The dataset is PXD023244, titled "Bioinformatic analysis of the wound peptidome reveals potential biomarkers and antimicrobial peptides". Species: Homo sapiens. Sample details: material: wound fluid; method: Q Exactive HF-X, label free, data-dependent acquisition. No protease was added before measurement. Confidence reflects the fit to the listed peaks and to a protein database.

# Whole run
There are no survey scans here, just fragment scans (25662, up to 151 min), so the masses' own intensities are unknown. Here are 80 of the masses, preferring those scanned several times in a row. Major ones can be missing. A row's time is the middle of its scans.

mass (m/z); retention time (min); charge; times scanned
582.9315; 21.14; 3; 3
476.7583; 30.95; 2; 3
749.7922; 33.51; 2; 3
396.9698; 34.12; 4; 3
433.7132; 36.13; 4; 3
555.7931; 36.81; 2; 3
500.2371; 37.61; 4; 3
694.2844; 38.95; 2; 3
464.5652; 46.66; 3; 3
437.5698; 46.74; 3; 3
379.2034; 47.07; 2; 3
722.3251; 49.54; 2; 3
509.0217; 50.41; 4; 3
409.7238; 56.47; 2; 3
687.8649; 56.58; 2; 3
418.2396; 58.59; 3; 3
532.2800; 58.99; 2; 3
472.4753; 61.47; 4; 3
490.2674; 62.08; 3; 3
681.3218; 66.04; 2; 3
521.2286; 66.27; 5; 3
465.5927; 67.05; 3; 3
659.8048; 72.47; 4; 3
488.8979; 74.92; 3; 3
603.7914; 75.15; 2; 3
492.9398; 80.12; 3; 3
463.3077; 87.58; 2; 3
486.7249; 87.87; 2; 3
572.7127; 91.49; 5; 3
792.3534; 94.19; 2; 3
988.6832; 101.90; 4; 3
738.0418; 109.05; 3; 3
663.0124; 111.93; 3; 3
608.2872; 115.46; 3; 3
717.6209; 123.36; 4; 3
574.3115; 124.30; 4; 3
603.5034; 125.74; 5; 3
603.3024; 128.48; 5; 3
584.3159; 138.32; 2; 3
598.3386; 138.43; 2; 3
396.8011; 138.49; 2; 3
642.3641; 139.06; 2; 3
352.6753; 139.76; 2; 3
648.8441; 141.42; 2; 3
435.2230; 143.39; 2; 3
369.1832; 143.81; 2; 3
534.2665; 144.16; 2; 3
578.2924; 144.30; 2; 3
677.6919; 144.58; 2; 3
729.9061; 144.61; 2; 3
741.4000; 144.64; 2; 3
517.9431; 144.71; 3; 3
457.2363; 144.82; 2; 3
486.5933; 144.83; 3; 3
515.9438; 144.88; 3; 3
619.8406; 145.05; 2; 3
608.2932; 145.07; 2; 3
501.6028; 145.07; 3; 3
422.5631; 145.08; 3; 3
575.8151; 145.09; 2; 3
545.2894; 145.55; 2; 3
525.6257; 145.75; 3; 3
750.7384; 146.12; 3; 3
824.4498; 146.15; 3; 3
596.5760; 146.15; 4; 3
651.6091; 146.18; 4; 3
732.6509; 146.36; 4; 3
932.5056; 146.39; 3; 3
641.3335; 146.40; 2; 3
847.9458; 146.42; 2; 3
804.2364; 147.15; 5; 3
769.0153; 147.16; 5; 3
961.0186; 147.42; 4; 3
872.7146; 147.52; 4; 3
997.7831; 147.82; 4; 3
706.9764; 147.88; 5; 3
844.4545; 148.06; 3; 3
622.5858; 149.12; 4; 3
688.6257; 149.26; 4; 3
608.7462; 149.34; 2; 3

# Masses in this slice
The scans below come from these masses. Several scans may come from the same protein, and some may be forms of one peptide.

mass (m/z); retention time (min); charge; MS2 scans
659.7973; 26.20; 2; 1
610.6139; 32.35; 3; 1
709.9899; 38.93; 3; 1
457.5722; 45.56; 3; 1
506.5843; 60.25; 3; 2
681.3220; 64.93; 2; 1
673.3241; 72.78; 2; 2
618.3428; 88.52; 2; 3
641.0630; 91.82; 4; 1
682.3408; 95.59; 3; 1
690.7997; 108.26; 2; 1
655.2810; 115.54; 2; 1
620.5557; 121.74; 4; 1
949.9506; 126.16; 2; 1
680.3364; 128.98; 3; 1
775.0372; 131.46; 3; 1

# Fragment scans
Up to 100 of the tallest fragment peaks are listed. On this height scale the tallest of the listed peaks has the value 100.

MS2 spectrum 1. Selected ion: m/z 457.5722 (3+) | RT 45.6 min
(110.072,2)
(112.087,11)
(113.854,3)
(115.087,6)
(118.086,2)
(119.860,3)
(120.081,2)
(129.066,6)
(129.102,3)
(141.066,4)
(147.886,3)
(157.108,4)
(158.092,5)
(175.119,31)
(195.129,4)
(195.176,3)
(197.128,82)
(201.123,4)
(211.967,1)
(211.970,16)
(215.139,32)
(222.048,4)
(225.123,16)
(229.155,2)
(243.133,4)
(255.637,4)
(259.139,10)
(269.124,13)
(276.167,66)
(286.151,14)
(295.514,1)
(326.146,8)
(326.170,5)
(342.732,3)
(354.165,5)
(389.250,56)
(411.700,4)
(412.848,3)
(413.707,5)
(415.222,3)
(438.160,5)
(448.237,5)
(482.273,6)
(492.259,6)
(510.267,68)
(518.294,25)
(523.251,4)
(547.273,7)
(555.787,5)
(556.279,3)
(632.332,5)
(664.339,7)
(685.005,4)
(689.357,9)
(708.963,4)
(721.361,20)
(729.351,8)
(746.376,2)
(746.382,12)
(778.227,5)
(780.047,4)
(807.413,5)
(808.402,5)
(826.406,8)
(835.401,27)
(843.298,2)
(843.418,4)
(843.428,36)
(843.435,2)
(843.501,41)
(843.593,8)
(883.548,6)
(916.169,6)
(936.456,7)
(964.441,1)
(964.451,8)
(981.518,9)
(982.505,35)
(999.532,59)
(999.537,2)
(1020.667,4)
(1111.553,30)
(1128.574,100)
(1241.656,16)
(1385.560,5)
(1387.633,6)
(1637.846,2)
Peaks accounted for:
| m/z | ion |
|---|---|
| 175.119 | y1 |
| 276.167 | y2 |
| 389.250 | y3 |
| 195.129 | y3++ |
| 518.294 | y4 |
| 632.332 | y5 |
| 689.357 | y6 |
| 746.382 | y7 |
| 843.435 | y8 |
| 999.532 | y9 |
| 1128.574 | y10 |
| 1241.656 | y11 |
| 243.133 | b2 |
| 157.108 | y1-H2O |
| 158.092 | y1-NH3 |
| 259.139 | y2-NH3 |
| 729.351 | y7-NH3 |
| 826.406 | y8-NH3 |
| 413.707 | y8-NH3++ |
| 981.518 | y9-H2O |
| 982.505 | y9-NH3 |
| 1111.553 | y10-NH3 |
| 555.787 | y10-H2O++ |
| 556.279 | y10-NH3++ |
| 225.123 | b2-H2O |
| 354.165 | b3-H2O |
| 510.267 | b4-H2O |
| 255.637 | b4-H2O++ |
| 664.339 | b6-H2O |
| 721.361 | b7-H2O |
| 835.401 | b8-H2O |
| 964.451 | b9-H2O |
| 215.139 | a2 |
| 286.151 | int(ER) |
| 326.146 | int(PGGN) |
| 112.087 | immonium R-NH3 |
Ranked matches:
1. ELERPGGNEITR (confidence 0.99)
Source protein: Fibrinogen alpha chain (FGA, P02671)

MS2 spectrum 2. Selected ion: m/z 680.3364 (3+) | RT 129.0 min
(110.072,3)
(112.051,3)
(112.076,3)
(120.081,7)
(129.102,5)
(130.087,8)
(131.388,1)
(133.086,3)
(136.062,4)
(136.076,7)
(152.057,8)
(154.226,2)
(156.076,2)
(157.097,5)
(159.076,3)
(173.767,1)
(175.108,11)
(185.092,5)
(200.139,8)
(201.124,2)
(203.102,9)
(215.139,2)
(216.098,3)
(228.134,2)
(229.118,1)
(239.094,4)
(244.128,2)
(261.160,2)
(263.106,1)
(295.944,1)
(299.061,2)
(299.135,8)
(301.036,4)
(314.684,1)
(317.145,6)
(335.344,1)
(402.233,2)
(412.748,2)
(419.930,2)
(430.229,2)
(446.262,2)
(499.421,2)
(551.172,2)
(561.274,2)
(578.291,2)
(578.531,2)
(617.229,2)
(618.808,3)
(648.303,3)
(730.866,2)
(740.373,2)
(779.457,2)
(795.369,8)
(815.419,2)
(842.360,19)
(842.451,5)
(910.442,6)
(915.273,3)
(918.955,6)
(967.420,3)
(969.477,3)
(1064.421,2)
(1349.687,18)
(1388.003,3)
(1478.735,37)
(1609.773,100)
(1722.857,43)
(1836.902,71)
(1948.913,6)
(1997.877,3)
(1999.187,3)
Peaks accounted for:
| m/z | ion |
|---|---|
| 648.303 | y6 |
| 795.369 | y7 |
| 967.420 | y9 |
| 618.808 | y11++ |
| 1349.687 | y12 |
| 1609.773 | y14 |
| 1722.857 | y15 |
| 1836.902 | y16 |
| 918.955 | y16++ |
| 969.477 | y17++ |
| 203.102 | b2 |
| 317.145 | b3 |
| 430.229 | b4 |
| 561.274 | b5 |
| 1478.735 | b13 |
| 910.442 | y16-NH3++ |
| 185.092 | b2-H2O |
| 299.135 | b3-H2O |
| 730.866 | b13-H2O++ |
| 175.108 | a2 |
| 402.233 | a4 |
| 159.076 | int(SA) |
| 200.139 | int(NI-CO) |
| 216.098 | int(TN) |
| 228.134 | int(NI) |
| 120.081 | immonium F |
Ranked matches:
1. TTNIMEILRGDFSSANNR (confidence 0.99)
Source protein: Fibrinogen alpha chain (FGA, P02671)

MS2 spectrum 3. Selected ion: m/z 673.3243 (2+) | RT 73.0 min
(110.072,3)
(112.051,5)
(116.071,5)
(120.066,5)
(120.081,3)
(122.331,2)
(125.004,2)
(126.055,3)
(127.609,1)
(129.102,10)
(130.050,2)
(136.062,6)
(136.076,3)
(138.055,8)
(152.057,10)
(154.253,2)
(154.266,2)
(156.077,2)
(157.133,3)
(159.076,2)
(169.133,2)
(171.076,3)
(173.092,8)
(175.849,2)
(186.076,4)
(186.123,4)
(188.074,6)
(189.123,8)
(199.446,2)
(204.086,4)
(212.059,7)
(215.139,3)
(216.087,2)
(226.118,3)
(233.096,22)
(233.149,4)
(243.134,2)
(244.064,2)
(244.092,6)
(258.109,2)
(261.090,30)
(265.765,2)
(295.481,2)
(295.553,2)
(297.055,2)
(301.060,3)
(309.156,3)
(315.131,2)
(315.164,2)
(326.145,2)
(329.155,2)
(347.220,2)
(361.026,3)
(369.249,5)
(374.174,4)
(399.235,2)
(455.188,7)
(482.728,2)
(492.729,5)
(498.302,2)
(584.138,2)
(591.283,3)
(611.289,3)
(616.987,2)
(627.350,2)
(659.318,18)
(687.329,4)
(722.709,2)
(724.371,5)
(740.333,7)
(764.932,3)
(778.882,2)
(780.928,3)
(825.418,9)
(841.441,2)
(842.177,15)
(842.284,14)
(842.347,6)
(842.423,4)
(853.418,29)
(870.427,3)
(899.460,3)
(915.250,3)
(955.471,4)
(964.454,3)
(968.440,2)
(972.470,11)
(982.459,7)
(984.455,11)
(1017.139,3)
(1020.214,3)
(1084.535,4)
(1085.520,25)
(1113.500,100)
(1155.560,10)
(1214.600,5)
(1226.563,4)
Peaks accounted for:
| m/z | ion |
|---|---|
| 120.066 | y1 |
| 233.149 | y2 |
| 687.329 | y7 |
| 972.470 | y9 |
| 1214.600 | y11 |
| 261.090 | b2 |
| 374.174 | b3 |
| 659.318 | b5 |
| 984.455 | b9 |
| 492.729 | b9++ |
| 1113.500 | b10 |
| 215.139 | y2-H2O |
| 825.418 | y8-H2O |
| 233.096 | a2 |
| 243.134 | int(EL) |
| 244.092 | int(NE) |
| 326.145 | int(PGGN) |
| 399.235 | int(LER) |
| 455.188 | int(PGGNE) |
Ranked matches:
1. MELERPGGNEIT (confidence 0.99)
Source protein: Fibrinogen alpha chain (FGA, P02671)

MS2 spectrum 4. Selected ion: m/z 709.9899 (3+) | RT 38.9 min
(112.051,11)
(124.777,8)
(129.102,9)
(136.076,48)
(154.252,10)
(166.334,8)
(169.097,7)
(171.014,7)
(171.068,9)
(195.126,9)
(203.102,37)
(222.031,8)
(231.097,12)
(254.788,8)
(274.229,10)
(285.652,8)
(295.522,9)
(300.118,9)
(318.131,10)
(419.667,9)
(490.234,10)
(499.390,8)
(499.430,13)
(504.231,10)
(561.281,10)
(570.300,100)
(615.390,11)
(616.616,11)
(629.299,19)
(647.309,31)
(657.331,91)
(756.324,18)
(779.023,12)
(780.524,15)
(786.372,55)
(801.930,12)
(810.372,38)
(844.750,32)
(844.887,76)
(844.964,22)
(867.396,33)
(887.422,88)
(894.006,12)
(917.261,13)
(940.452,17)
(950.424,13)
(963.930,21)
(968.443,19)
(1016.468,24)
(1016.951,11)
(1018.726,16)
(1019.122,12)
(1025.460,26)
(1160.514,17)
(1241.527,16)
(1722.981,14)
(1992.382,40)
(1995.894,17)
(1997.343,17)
Peaks accounted for:
| m/z | ion |
|---|---|
| 203.102 | y2 |
| 570.300 | y5 |
| 285.652 | y5++ |
| 657.331 | y6 |
| 786.372 | y7 |
| 887.422 | y8 |
| 1016.468 | y9 |
| 1160.514 | y11 |
| 647.309 | b7 |
| 810.372 | b8 |
| 867.396 | b9 |
| 968.443 | b10 |
| 1025.460 | b11 |
| 1241.527 | b13 |
| 300.118 | y3-NH3 |
| 629.299 | b7-H2O |
| 950.424 | b10-H2O |
| 504.231 | b11-H2O++ |
| 940.452 | a10 |
| 231.097 | int(ET) |
| 318.131 | int(SET) |
| 136.076 | immonium Y |
Ranked matches:
1. TRGGSTSYGTGSETESPRNPS (confidence 0.99)
Source protein: Fibrinogen alpha chain (FGA, P02671)

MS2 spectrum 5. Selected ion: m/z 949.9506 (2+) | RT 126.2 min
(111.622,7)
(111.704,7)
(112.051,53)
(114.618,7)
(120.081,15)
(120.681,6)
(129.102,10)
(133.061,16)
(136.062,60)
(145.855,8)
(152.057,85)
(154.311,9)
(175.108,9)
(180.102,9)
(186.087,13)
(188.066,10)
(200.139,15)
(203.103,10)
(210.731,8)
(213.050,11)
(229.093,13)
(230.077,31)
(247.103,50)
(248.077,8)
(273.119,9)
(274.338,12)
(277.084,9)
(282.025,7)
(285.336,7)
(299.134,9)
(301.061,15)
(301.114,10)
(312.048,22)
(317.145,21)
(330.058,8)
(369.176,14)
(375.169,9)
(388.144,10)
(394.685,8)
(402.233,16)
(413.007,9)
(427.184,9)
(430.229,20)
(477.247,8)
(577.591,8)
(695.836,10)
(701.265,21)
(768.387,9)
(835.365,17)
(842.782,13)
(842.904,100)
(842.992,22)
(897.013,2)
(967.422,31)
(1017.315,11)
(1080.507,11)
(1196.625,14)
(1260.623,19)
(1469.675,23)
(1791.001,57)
Relative to scan 2, this peptide measures about 140.10 Da lighter. Shared peaks include scan 2's b2, b3 and b4. Shifted by that mass: scan 2's y14 to 1469.675 (y13 here).
Peaks accounted for:
| m/z | ion |
|---|---|
| 133.061 | y1 |
| 247.103 | y2 |
| 967.422 | y9 |
| 1080.507 | y10 |
| 1469.675 | y13 |
| 203.103 | b2 |
| 317.145 | b3 |
| 430.229 | b4 |
| 1260.623 | b11 |
| 229.093 | y2-H2O |
| 230.077 | y2-NH3 |
| 301.114 | y3-NH3 |
| 388.144 | y4-NH3 |
| 299.134 | b3-H2O |
| 1196.625 | b11-CH4SO |
| 695.836 | b12-NH3++ |
| 175.108 | a2 |
| 402.233 | a4 |
| 273.119 | int(SAN) |
| 375.169 | int(NIM(+15.99)) |
| 120.081 | immonium F |
Ranked matches:
1. TTNIM(+15.99)EILRGDFSSANN (confidence 0.99)
Source protein: Fibrinogen alpha chain (FGA, P02671)

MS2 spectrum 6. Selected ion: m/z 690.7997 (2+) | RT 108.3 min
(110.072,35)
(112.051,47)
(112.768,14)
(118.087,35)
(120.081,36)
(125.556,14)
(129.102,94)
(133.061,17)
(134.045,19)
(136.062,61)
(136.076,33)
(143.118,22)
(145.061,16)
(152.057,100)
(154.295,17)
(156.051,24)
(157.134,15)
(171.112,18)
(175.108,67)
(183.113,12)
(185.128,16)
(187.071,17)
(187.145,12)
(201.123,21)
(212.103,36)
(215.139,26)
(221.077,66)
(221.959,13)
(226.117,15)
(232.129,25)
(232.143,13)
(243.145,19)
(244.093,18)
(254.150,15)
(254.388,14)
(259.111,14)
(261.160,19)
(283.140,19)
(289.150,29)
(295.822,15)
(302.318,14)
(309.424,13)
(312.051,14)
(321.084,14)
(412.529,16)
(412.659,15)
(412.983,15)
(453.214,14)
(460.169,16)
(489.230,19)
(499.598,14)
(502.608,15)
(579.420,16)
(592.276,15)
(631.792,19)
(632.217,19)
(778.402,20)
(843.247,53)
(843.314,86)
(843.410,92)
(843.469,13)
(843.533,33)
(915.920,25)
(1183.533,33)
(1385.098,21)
Peaks accounted for:
| m/z | ion |
|---|---|
| 118.087 | y1 |
| 175.108 | y2 |
| 232.129 | y3 |
| 289.150 | y4 |
| 489.230 | y6 |
| 187.071 | b2 |
| 460.169 | b5 |
| 632.217 | b7 |
| 120.081 | immonium F |
Ranked matches:
1. ADSGEGDFLAEGGGV (confidence 0.99)
Source protein: Fibrinogen alpha chain (FGA, P02671)

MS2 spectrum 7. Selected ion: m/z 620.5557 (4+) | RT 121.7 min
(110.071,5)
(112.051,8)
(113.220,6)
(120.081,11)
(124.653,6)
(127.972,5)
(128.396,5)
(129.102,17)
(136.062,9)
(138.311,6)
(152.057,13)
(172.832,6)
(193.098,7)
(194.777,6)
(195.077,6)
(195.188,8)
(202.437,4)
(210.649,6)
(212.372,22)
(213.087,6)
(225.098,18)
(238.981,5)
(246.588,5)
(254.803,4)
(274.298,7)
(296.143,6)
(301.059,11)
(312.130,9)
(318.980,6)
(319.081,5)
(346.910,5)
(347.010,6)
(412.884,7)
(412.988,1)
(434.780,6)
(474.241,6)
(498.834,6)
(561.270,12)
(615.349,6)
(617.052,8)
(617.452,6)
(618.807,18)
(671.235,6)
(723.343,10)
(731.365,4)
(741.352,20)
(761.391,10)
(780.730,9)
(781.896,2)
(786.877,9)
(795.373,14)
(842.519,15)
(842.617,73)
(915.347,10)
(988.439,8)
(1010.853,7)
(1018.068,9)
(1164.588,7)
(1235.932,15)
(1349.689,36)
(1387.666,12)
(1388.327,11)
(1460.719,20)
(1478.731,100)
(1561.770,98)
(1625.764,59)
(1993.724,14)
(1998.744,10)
Against scan 2, the neutral mass is about 440.21 Da heavier. Recurring here: that scan's y7, y11++ and y12.
Peaks accounted for:
| m/z | ion |
|---|---|
| 474.241 | y4 |
| 561.270 | y5 |
| 795.373 | y7 |
| 618.807 | y11++ |
| 1349.689 | y12 |
| 1478.731 | y13 |
| 1625.764 | y14 |
| 225.098 | b2 |
| 312.130 | b3 |
| 741.352 | b7 |
| 1460.719 | y13-H2O |
| 1561.770 | y14-CH4SO |
| 723.343 | b7-H2O |
| 110.071 | immonium H |
| 120.081 | immonium F |
Ranked matches:
1. SHSLTTNIM(+15.99)EILRGDFSSANNR (confidence 0.90)
Source protein: Fibrinogen alpha chain (FGA, P02671)

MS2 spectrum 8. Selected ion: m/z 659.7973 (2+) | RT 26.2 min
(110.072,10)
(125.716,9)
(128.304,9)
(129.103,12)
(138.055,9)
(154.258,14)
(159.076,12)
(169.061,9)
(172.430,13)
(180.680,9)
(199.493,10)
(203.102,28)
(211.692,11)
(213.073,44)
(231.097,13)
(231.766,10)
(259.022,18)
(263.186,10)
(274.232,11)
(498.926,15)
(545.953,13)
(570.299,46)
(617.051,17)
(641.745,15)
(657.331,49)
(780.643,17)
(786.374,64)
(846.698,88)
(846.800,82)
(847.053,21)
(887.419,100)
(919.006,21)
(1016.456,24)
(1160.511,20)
Compared with scan 4, this peptide measures about 809.37 Da lighter. Shared peaks include that scan's y2, y5, y6, y7, y8, y9 and y11. Moved by the same mass: scan 4's b10 to 159.076 (b2 here).
Peaks accounted for:
| m/z | ion |
|---|---|
| 203.102 | y2 |
| 570.299 | y5 |
| 657.331 | y6 |
| 786.374 | y7 |
| 887.419 | y8 |
| 1016.456 | y9 |
| 1160.511 | y11 |
| 159.076 | b2 |
| 231.097 | int(ET) |
Ranked matches:
1. GTGSETESPRNPS (confidence 0.99)
Source protein: Fibrinogen alpha chain (FGA, P02671)

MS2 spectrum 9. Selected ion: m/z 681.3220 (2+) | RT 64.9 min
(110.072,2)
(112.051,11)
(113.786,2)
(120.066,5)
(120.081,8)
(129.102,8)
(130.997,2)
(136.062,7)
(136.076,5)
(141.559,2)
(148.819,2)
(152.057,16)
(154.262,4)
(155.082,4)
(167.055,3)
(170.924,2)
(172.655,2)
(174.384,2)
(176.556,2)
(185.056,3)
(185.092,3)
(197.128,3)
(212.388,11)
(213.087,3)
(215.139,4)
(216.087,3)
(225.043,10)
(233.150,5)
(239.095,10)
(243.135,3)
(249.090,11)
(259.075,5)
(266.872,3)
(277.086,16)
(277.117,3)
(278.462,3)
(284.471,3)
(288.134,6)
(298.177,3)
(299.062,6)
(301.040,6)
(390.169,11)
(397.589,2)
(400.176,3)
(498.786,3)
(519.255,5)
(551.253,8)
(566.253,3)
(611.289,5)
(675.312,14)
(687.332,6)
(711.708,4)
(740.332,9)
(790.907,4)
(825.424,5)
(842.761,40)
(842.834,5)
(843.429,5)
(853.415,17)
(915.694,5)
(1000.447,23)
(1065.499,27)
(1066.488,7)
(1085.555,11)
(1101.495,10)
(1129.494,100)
Compared with scan 3, the neutral mass is about 16.00 Da heavier. Shared peaks include that scan's y1, y2 and y7. Moved by the same mass: scan 3's b2 to 277.086, b3 to 390.169, b5 to 675.312, b9 to 1000.447, b10 to 1129.494.
Peaks accounted for:
| m/z | ion |
|---|---|
| 120.066 | y1 |
| 233.150 | y2 |
| 687.332 | y7 |
| 843.429 | y8 |
| 1085.555 | y10 |
| 277.086 | b2 |
| 390.169 | b3 |
| 675.312 | b5 |
| 1000.447 | b9 |
| 1129.494 | b10 |
| 215.139 | y2-H2O |
| 825.424 | y8-H2O |
| 213.087 | b2-CH4SO |
| 259.075 | b2-H2O |
| 1065.499 | b10-CH4SO |
| 249.090 | a2 |
| 1101.495 | a10 |
| 155.082 | int(PG) |
| 243.135 | int(EL) |
Ranked matches:
1. M(+15.99)ELERPGGNEIT (confidence 0.99)
Source protein: Fibrinogen alpha chain (FGA, P02671)

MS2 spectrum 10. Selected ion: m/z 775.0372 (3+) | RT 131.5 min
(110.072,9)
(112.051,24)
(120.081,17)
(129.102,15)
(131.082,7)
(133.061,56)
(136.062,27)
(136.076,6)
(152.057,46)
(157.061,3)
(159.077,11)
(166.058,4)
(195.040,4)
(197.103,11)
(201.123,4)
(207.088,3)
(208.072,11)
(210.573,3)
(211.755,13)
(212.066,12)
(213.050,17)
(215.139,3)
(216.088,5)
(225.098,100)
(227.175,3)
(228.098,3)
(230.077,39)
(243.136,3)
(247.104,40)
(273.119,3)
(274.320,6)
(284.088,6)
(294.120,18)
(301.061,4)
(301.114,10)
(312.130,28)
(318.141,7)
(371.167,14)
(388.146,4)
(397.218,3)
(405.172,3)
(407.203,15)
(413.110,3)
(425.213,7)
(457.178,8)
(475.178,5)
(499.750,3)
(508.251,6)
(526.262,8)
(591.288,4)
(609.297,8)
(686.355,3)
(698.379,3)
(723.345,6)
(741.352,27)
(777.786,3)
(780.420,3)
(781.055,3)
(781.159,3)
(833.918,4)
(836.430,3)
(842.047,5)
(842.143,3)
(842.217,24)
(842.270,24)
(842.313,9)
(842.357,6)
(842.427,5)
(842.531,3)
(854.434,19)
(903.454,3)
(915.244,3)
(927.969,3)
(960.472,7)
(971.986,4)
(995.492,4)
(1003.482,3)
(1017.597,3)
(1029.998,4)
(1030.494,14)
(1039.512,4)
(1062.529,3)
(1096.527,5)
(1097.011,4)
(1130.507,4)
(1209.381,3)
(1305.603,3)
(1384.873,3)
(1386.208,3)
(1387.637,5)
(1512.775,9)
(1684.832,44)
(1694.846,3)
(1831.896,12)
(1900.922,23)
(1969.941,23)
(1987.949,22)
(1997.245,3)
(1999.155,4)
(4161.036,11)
Against scan 7, this peptide measures about 156.10 Da lighter. The peaks in common include that scan's b2, b3 and b7. Moved by the same mass: that scan's y4 to 318.141 (y3 here), y5 to 405.172 (y4 here).
Peaks accounted for:
| m/z | ion |
|---|---|
| 133.061 | y1 |
| 247.104 | y2 |
| 318.141 | y3 |
| 405.172 | y4 |
| 225.098 | b2 |
| 312.130 | b3 |
| 425.213 | b4 |
| 526.262 | b5 |
| 741.352 | b7 |
| 854.434 | b8 |
| 1130.507 | b10 |
| 1512.775 | b13 |
| 1684.832 | b15 |
| 1831.896 | b16 |
| 1003.482 | b18++ |
| 230.077 | y2-NH3 |
| 301.114 | y3-NH3 |
| 388.146 | y4-NH3 |
| 475.178 | y5-NH3 |
| 1305.603 | y12-NH3 |
| 207.088 | b2-H2O |
| 294.120 | b3-H2O |
| 407.203 | b4-H2O |
| 508.251 | b5-H2O |
| 609.297 | b6-H2O |
| 723.345 | b7-H2O |
| 836.430 | b8-H2O |
| 833.918 | b15-H2O++ |
| 1900.922 | b17-H2O |
| 1987.949 | b18-H2O |
| 1029.998 | b19-H2O++ |
| 1030.494 | b19-NH3++ |
| 197.103 | a2 |
| 397.218 | a4 |
| 131.082 | int(SA-CO) |
| 159.077 | int(SA) |
| 201.123 | int(SL) |
| 215.139 | int(LT) |
| 227.175 | int(IL) |
| 243.136 | int(EI) |
| 273.119 | int(SAN) |
| 110.072 | immonium H |
| 120.081 | immonium F |
Ranked matches:
1. SHSLTTNIM(+15.99)EILRGDFSSANN (confidence 0.99)
Source protein: Fibrinogen alpha chain (FGA, P02671)

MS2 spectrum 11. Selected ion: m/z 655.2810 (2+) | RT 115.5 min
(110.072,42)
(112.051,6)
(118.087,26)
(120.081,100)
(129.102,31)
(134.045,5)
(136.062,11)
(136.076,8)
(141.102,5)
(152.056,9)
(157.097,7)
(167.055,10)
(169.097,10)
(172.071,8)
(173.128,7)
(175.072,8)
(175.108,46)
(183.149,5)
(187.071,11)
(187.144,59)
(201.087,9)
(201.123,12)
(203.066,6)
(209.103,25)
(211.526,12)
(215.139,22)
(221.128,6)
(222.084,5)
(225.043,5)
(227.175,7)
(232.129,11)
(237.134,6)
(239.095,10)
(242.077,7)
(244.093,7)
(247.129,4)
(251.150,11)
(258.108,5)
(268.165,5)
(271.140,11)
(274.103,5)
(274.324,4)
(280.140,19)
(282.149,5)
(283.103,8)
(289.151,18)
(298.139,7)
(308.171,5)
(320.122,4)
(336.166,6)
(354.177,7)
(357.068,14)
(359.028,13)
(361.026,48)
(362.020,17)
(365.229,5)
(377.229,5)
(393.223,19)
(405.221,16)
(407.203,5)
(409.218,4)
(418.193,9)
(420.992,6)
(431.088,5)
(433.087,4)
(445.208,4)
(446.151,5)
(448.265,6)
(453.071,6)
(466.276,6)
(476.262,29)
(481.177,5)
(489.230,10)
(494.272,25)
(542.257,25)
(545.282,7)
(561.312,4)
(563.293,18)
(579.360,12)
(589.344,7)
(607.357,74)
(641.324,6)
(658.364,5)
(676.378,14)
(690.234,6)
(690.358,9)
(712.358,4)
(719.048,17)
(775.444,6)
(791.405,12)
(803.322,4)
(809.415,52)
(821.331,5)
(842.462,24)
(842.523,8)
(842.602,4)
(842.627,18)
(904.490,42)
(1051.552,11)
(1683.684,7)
Relative to scan 6, the neutral mass is about 71.04 Da lighter. Shared peaks include scan 6's y1, y2, y3, y4 and y6.
Peaks accounted for:
| m/z | ion |
|---|---|
| 118.087 | y1 |
| 175.108 | y2 |
| 232.129 | y3 |
| 289.151 | y4 |
| 418.193 | y5 |
| 489.230 | y6 |
| 203.066 | b2 |
| 446.151 | b5 |
| 821.331 | b8 |
| 157.097 | y2-H2O |
| 271.140 | y4-H2O |
| 242.077 | b3-H2O |
| 690.234 | b7-H2O |
| 803.322 | b8-H2O |
| 175.072 | a2 |
| 120.081 | immonium F |
Ranked matches:
1. DSGEGDFLAEGGGV (confidence 0.99)
Source protein: Fibrinogen alpha chain (FGA, P02671)
Probable second peptide in the scan: TLAAHLPAEFTPAVHASLD, 3+, precursor 654.34. Ions: y1 134.045, b2 215.139, y2 247.129, b5 494.272, y5 542.257, b6 607.357, y6 641.324, y7 712.358, b8 775.444, y8 809.415, b9 904.490, b10 1051.552

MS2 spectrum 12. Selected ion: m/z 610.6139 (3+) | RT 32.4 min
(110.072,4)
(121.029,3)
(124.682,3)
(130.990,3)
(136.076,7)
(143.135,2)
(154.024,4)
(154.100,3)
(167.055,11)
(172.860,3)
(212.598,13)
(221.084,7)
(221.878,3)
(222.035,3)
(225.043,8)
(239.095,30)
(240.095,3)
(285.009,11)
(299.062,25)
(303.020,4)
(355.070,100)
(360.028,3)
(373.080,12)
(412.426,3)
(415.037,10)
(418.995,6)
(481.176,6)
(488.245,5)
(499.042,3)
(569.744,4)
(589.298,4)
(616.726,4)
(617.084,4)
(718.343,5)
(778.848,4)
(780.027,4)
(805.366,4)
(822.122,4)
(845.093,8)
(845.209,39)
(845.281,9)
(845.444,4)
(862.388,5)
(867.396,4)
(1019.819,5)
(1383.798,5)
Compared with scan 4, this peptide measures about 298.13 Da lighter. The peaks in common include that scan's b9. Shifted by that mass: that scan's y7 to 488.245 (y4 here), y8 to 589.298 (y5 here), y9 to 718.343 (y6 here), y11 to 862.388 (y8 here).
Peaks accounted for:
| m/z | ion |
|---|---|
| 488.245 | y4 |
| 589.298 | y5 |
| 718.343 | y6 |
| 805.366 | y7 |
| 862.388 | y8 |
| 867.396 | b9 |
| 136.076 | immonium Y |
Ranked matches:
1. TRGGSTSYGTGSETESPR (confidence 0.90)
Source protein: Fibrinogen alpha chain (FGA, P02671)

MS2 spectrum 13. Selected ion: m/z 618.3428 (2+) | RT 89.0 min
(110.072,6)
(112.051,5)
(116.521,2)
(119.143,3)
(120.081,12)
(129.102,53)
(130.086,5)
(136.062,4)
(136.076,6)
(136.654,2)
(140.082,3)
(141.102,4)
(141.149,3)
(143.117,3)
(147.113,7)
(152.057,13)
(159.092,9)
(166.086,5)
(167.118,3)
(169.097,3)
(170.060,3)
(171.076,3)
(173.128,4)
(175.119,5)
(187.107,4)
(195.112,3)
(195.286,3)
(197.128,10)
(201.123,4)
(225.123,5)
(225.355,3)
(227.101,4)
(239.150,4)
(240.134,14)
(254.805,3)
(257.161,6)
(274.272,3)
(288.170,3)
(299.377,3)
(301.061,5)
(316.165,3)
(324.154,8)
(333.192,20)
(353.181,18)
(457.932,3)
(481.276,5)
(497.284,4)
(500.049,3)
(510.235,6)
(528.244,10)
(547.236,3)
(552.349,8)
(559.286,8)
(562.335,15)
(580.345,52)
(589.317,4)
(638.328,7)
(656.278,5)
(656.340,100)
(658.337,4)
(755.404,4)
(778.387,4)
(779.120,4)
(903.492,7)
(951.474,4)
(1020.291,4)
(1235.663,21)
Peaks accounted for:
| m/z | ion |
|---|---|
| 147.113 | y1 |
| 333.192 | y2 |
| 559.286 | y4 |
| 656.340 | y5 |
| 755.404 | y6 |
| 225.123 | b2 |
| 353.181 | b3 |
| 481.276 | b4 |
| 580.345 | b5 |
| 903.492 | b8 |
| 129.102 | y1-H2O |
| 130.086 | y1-NH3 |
| 316.165 | y2-NH3 |
| 638.328 | y5-H2O |
| 497.284 | y8-H2O++ |
| 562.335 | b5-H2O |
| 197.128 | a2 |
| 552.349 | a5 |
| 167.118 | int(PP-CO) |
| 195.112 | int(PP) |
| 227.101 | int(PE) |
| 257.161 | int(QK) |
| 324.154 | int(PPE) |
| 510.235 | int(PPEW) |
| 159.092 | immonium W |
Ranked matches:
1. (-17.03)-QLQKVPPEWK (confidence 0.99)
Source protein: Fibrinogen alpha chain (FGA, P02671)

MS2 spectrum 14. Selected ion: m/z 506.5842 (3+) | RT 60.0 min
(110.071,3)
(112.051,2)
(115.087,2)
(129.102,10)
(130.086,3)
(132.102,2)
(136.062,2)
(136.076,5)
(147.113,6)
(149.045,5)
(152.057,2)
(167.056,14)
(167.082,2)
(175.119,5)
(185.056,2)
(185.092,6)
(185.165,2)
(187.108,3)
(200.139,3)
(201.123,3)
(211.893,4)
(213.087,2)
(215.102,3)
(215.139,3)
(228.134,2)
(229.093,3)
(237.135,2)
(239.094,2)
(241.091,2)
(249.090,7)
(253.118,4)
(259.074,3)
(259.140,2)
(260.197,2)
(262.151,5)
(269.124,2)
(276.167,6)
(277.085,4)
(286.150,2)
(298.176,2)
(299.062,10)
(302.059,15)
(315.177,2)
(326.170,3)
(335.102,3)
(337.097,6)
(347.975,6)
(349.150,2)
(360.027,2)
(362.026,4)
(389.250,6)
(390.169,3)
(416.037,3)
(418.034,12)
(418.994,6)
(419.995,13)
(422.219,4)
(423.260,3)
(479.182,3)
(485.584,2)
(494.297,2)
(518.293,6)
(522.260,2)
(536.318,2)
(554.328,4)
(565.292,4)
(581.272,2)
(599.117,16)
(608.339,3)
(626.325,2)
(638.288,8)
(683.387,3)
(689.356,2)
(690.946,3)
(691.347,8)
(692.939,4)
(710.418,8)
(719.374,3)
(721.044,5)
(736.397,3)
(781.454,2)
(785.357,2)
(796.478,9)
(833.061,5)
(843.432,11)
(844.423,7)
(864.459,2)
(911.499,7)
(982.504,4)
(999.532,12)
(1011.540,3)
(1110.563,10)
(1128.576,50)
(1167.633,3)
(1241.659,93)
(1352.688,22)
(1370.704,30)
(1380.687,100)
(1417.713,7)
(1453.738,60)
Against scan 9, the neutral mass is about 156.10 Da heavier. Recurring here: that scan's b2 and b3. Shifted by that mass: that scan's y1 to 276.167 (y2 here), y2 to 389.250 (y3 here), y7 to 843.432 (y8 here), y8 to 999.532 (y9 here), y10 to 1241.659 (y11 here).
Peaks accounted for:
| m/z | ion |
|---|---|
| 175.119 | y1 |
| 276.167 | y2 |
| 389.250 | y3 |
| 518.293 | y4 |
| 689.356 | y6 |
| 843.432 | y8 |
| 422.219 | y8++ |
| 999.532 | y9 |
| 1128.576 | y10 |
| 1241.659 | y11 |
| 1370.704 | y12 |
| 277.085 | b2 |
| 390.169 | b3 |
| 259.140 | y2-NH3 |
| 982.504 | y9-NH3 |
| 1110.563 | y10-H2O |
| 1352.688 | y12-H2O |
| 213.087 | b2-CH4SO |
| 259.074 | b2-H2O |
| 326.170 | b3-CH4SO |
| 249.090 | a2 |
| 229.093 | int(GGN) |
Ranked matches:
1. M(+15.99)ELERPGGNEITR (confidence 0.99)
Source protein: Fibrinogen alpha chain (FGA, P02671)

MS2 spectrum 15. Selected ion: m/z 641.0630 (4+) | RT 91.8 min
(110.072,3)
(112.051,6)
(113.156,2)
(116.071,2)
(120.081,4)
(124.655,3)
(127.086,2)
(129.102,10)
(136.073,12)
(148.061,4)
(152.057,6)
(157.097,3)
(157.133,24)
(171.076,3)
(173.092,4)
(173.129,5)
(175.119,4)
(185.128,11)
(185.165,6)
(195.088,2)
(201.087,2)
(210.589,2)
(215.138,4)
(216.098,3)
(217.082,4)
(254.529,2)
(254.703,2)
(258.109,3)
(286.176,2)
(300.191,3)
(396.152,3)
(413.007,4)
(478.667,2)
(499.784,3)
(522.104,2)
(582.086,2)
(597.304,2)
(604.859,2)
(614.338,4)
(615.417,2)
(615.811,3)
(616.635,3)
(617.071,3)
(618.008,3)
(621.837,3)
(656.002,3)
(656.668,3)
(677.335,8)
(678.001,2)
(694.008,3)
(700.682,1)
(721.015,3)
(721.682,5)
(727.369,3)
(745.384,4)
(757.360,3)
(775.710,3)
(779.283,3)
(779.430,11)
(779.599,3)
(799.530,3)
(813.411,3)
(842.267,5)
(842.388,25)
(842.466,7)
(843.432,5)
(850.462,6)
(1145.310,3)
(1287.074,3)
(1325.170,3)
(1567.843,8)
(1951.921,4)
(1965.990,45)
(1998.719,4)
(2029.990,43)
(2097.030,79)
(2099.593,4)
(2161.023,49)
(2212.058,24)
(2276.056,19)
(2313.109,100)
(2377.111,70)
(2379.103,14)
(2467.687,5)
Peaks accounted for:
| m/z | ion |
|---|---|
| 175.119 | y1 |
| 843.432 | y8 |
| 2029.990 | y17 |
| 677.335 | y17+++ |
| 2161.023 | y18 |
| 721.015 | y18+++ |
| 2276.056 | y19 |
| 2377.111 | y20 |
| 185.128 | b2 |
| 286.176 | b3 |
| 757.360 | b7 |
| 1965.990 | y17-CH4SO |
| 2097.030 | y18-CH4SO |
| 2212.058 | y19-CH4SO |
| 2313.109 | y20-CH4SO |
| 157.133 | a2 |
Ranked matches:
1. ALTDMPQMRM(+15.99)ELERPGGNEITR (confidence 0.40)
2. ALTDMPQM(+15.99)RMELERPGGNEITR (confidence 0.40)
3. ALTDM(+15.99)PQMRMELERPGGNEITR (confidence 0.10)
Too few site-determining ions to place the modification firmly.
Source protein: Fibrinogen alpha chain (FGA, P02671)

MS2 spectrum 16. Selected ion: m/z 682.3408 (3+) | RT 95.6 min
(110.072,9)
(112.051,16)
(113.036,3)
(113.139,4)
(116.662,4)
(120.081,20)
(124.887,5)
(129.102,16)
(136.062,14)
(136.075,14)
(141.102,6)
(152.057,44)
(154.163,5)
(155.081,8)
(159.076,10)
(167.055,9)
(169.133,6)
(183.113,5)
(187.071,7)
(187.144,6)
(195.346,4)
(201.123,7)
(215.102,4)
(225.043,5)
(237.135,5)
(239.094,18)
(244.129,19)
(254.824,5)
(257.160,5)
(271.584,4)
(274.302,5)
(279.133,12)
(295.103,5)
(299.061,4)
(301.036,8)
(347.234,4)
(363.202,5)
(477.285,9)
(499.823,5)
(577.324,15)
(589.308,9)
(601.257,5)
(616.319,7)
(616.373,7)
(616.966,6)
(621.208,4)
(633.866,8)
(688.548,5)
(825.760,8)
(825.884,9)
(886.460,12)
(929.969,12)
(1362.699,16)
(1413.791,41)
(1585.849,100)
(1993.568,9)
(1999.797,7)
Peaks accounted for:
| m/z | ion |
|---|---|
| 477.285 | y10++ |
| 577.324 | y12++ |
| 633.866 | y13++ |
| 1413.791 | y14 |
| 1585.849 | y16 |
| 886.460 | y18++ |
| 929.969 | y19++ |
| 187.071 | b2 |
| 159.076 | a2 |
| 120.081 | immonium F |
Ranked matches:
1. ADSGEGDFLAEGGGVRGPRVV (confidence 0.90)
Source protein: Fibrinogen alpha chain (FGA, P02671)

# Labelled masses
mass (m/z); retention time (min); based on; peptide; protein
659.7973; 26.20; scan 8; GTGSETESPRNPS; FGA
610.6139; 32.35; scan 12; TRGGSTSYGTGSETESPR; FGA
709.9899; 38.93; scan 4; TRGGSTSYGTGSETESPRNPS; FGA
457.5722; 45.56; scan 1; ELERPGGNEITR; FGA
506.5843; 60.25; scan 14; M(+15.99)ELERPGGNEITR; FGA
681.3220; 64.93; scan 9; M(+15.99)ELERPGGNEIT; FGA
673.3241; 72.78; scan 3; MELERPGGNEIT; FGA
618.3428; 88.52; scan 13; (-17.03)-QLQKVPPEWK; FGA
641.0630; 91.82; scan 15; ALTDMPQMRM(+15.99)ELERPGGNEITR (site uncertain); FGA
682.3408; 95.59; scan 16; ADSGEGDFLAEGGGVRGPRVV; FGA
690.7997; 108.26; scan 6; ADSGEGDFLAEGGGV; FGA
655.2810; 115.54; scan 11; DSGEGDFLAEGGGV; FGA
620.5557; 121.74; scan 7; SHSLTTNIM(+15.99)EILRGDFSSANNR; FGA
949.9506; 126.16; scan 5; TTNIM(+15.99)EILRGDFSSANN; FGA
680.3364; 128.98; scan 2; TTNIMEILRGDFSSANNR; FGA
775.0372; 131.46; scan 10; SHSLTTNIM(+15.99)EILRGDFSSANN; FGA

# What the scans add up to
- Scans 1, 2, 3, 4, 5, 6, 7, 8, 9, 10, 11, 12, 13, 14, 15 and 16: 15 peptides of Fibrinogen alpha chain (FGA, P02671). These scans cover residues 20-40, 102-123 and 240-290 of its 866 residues.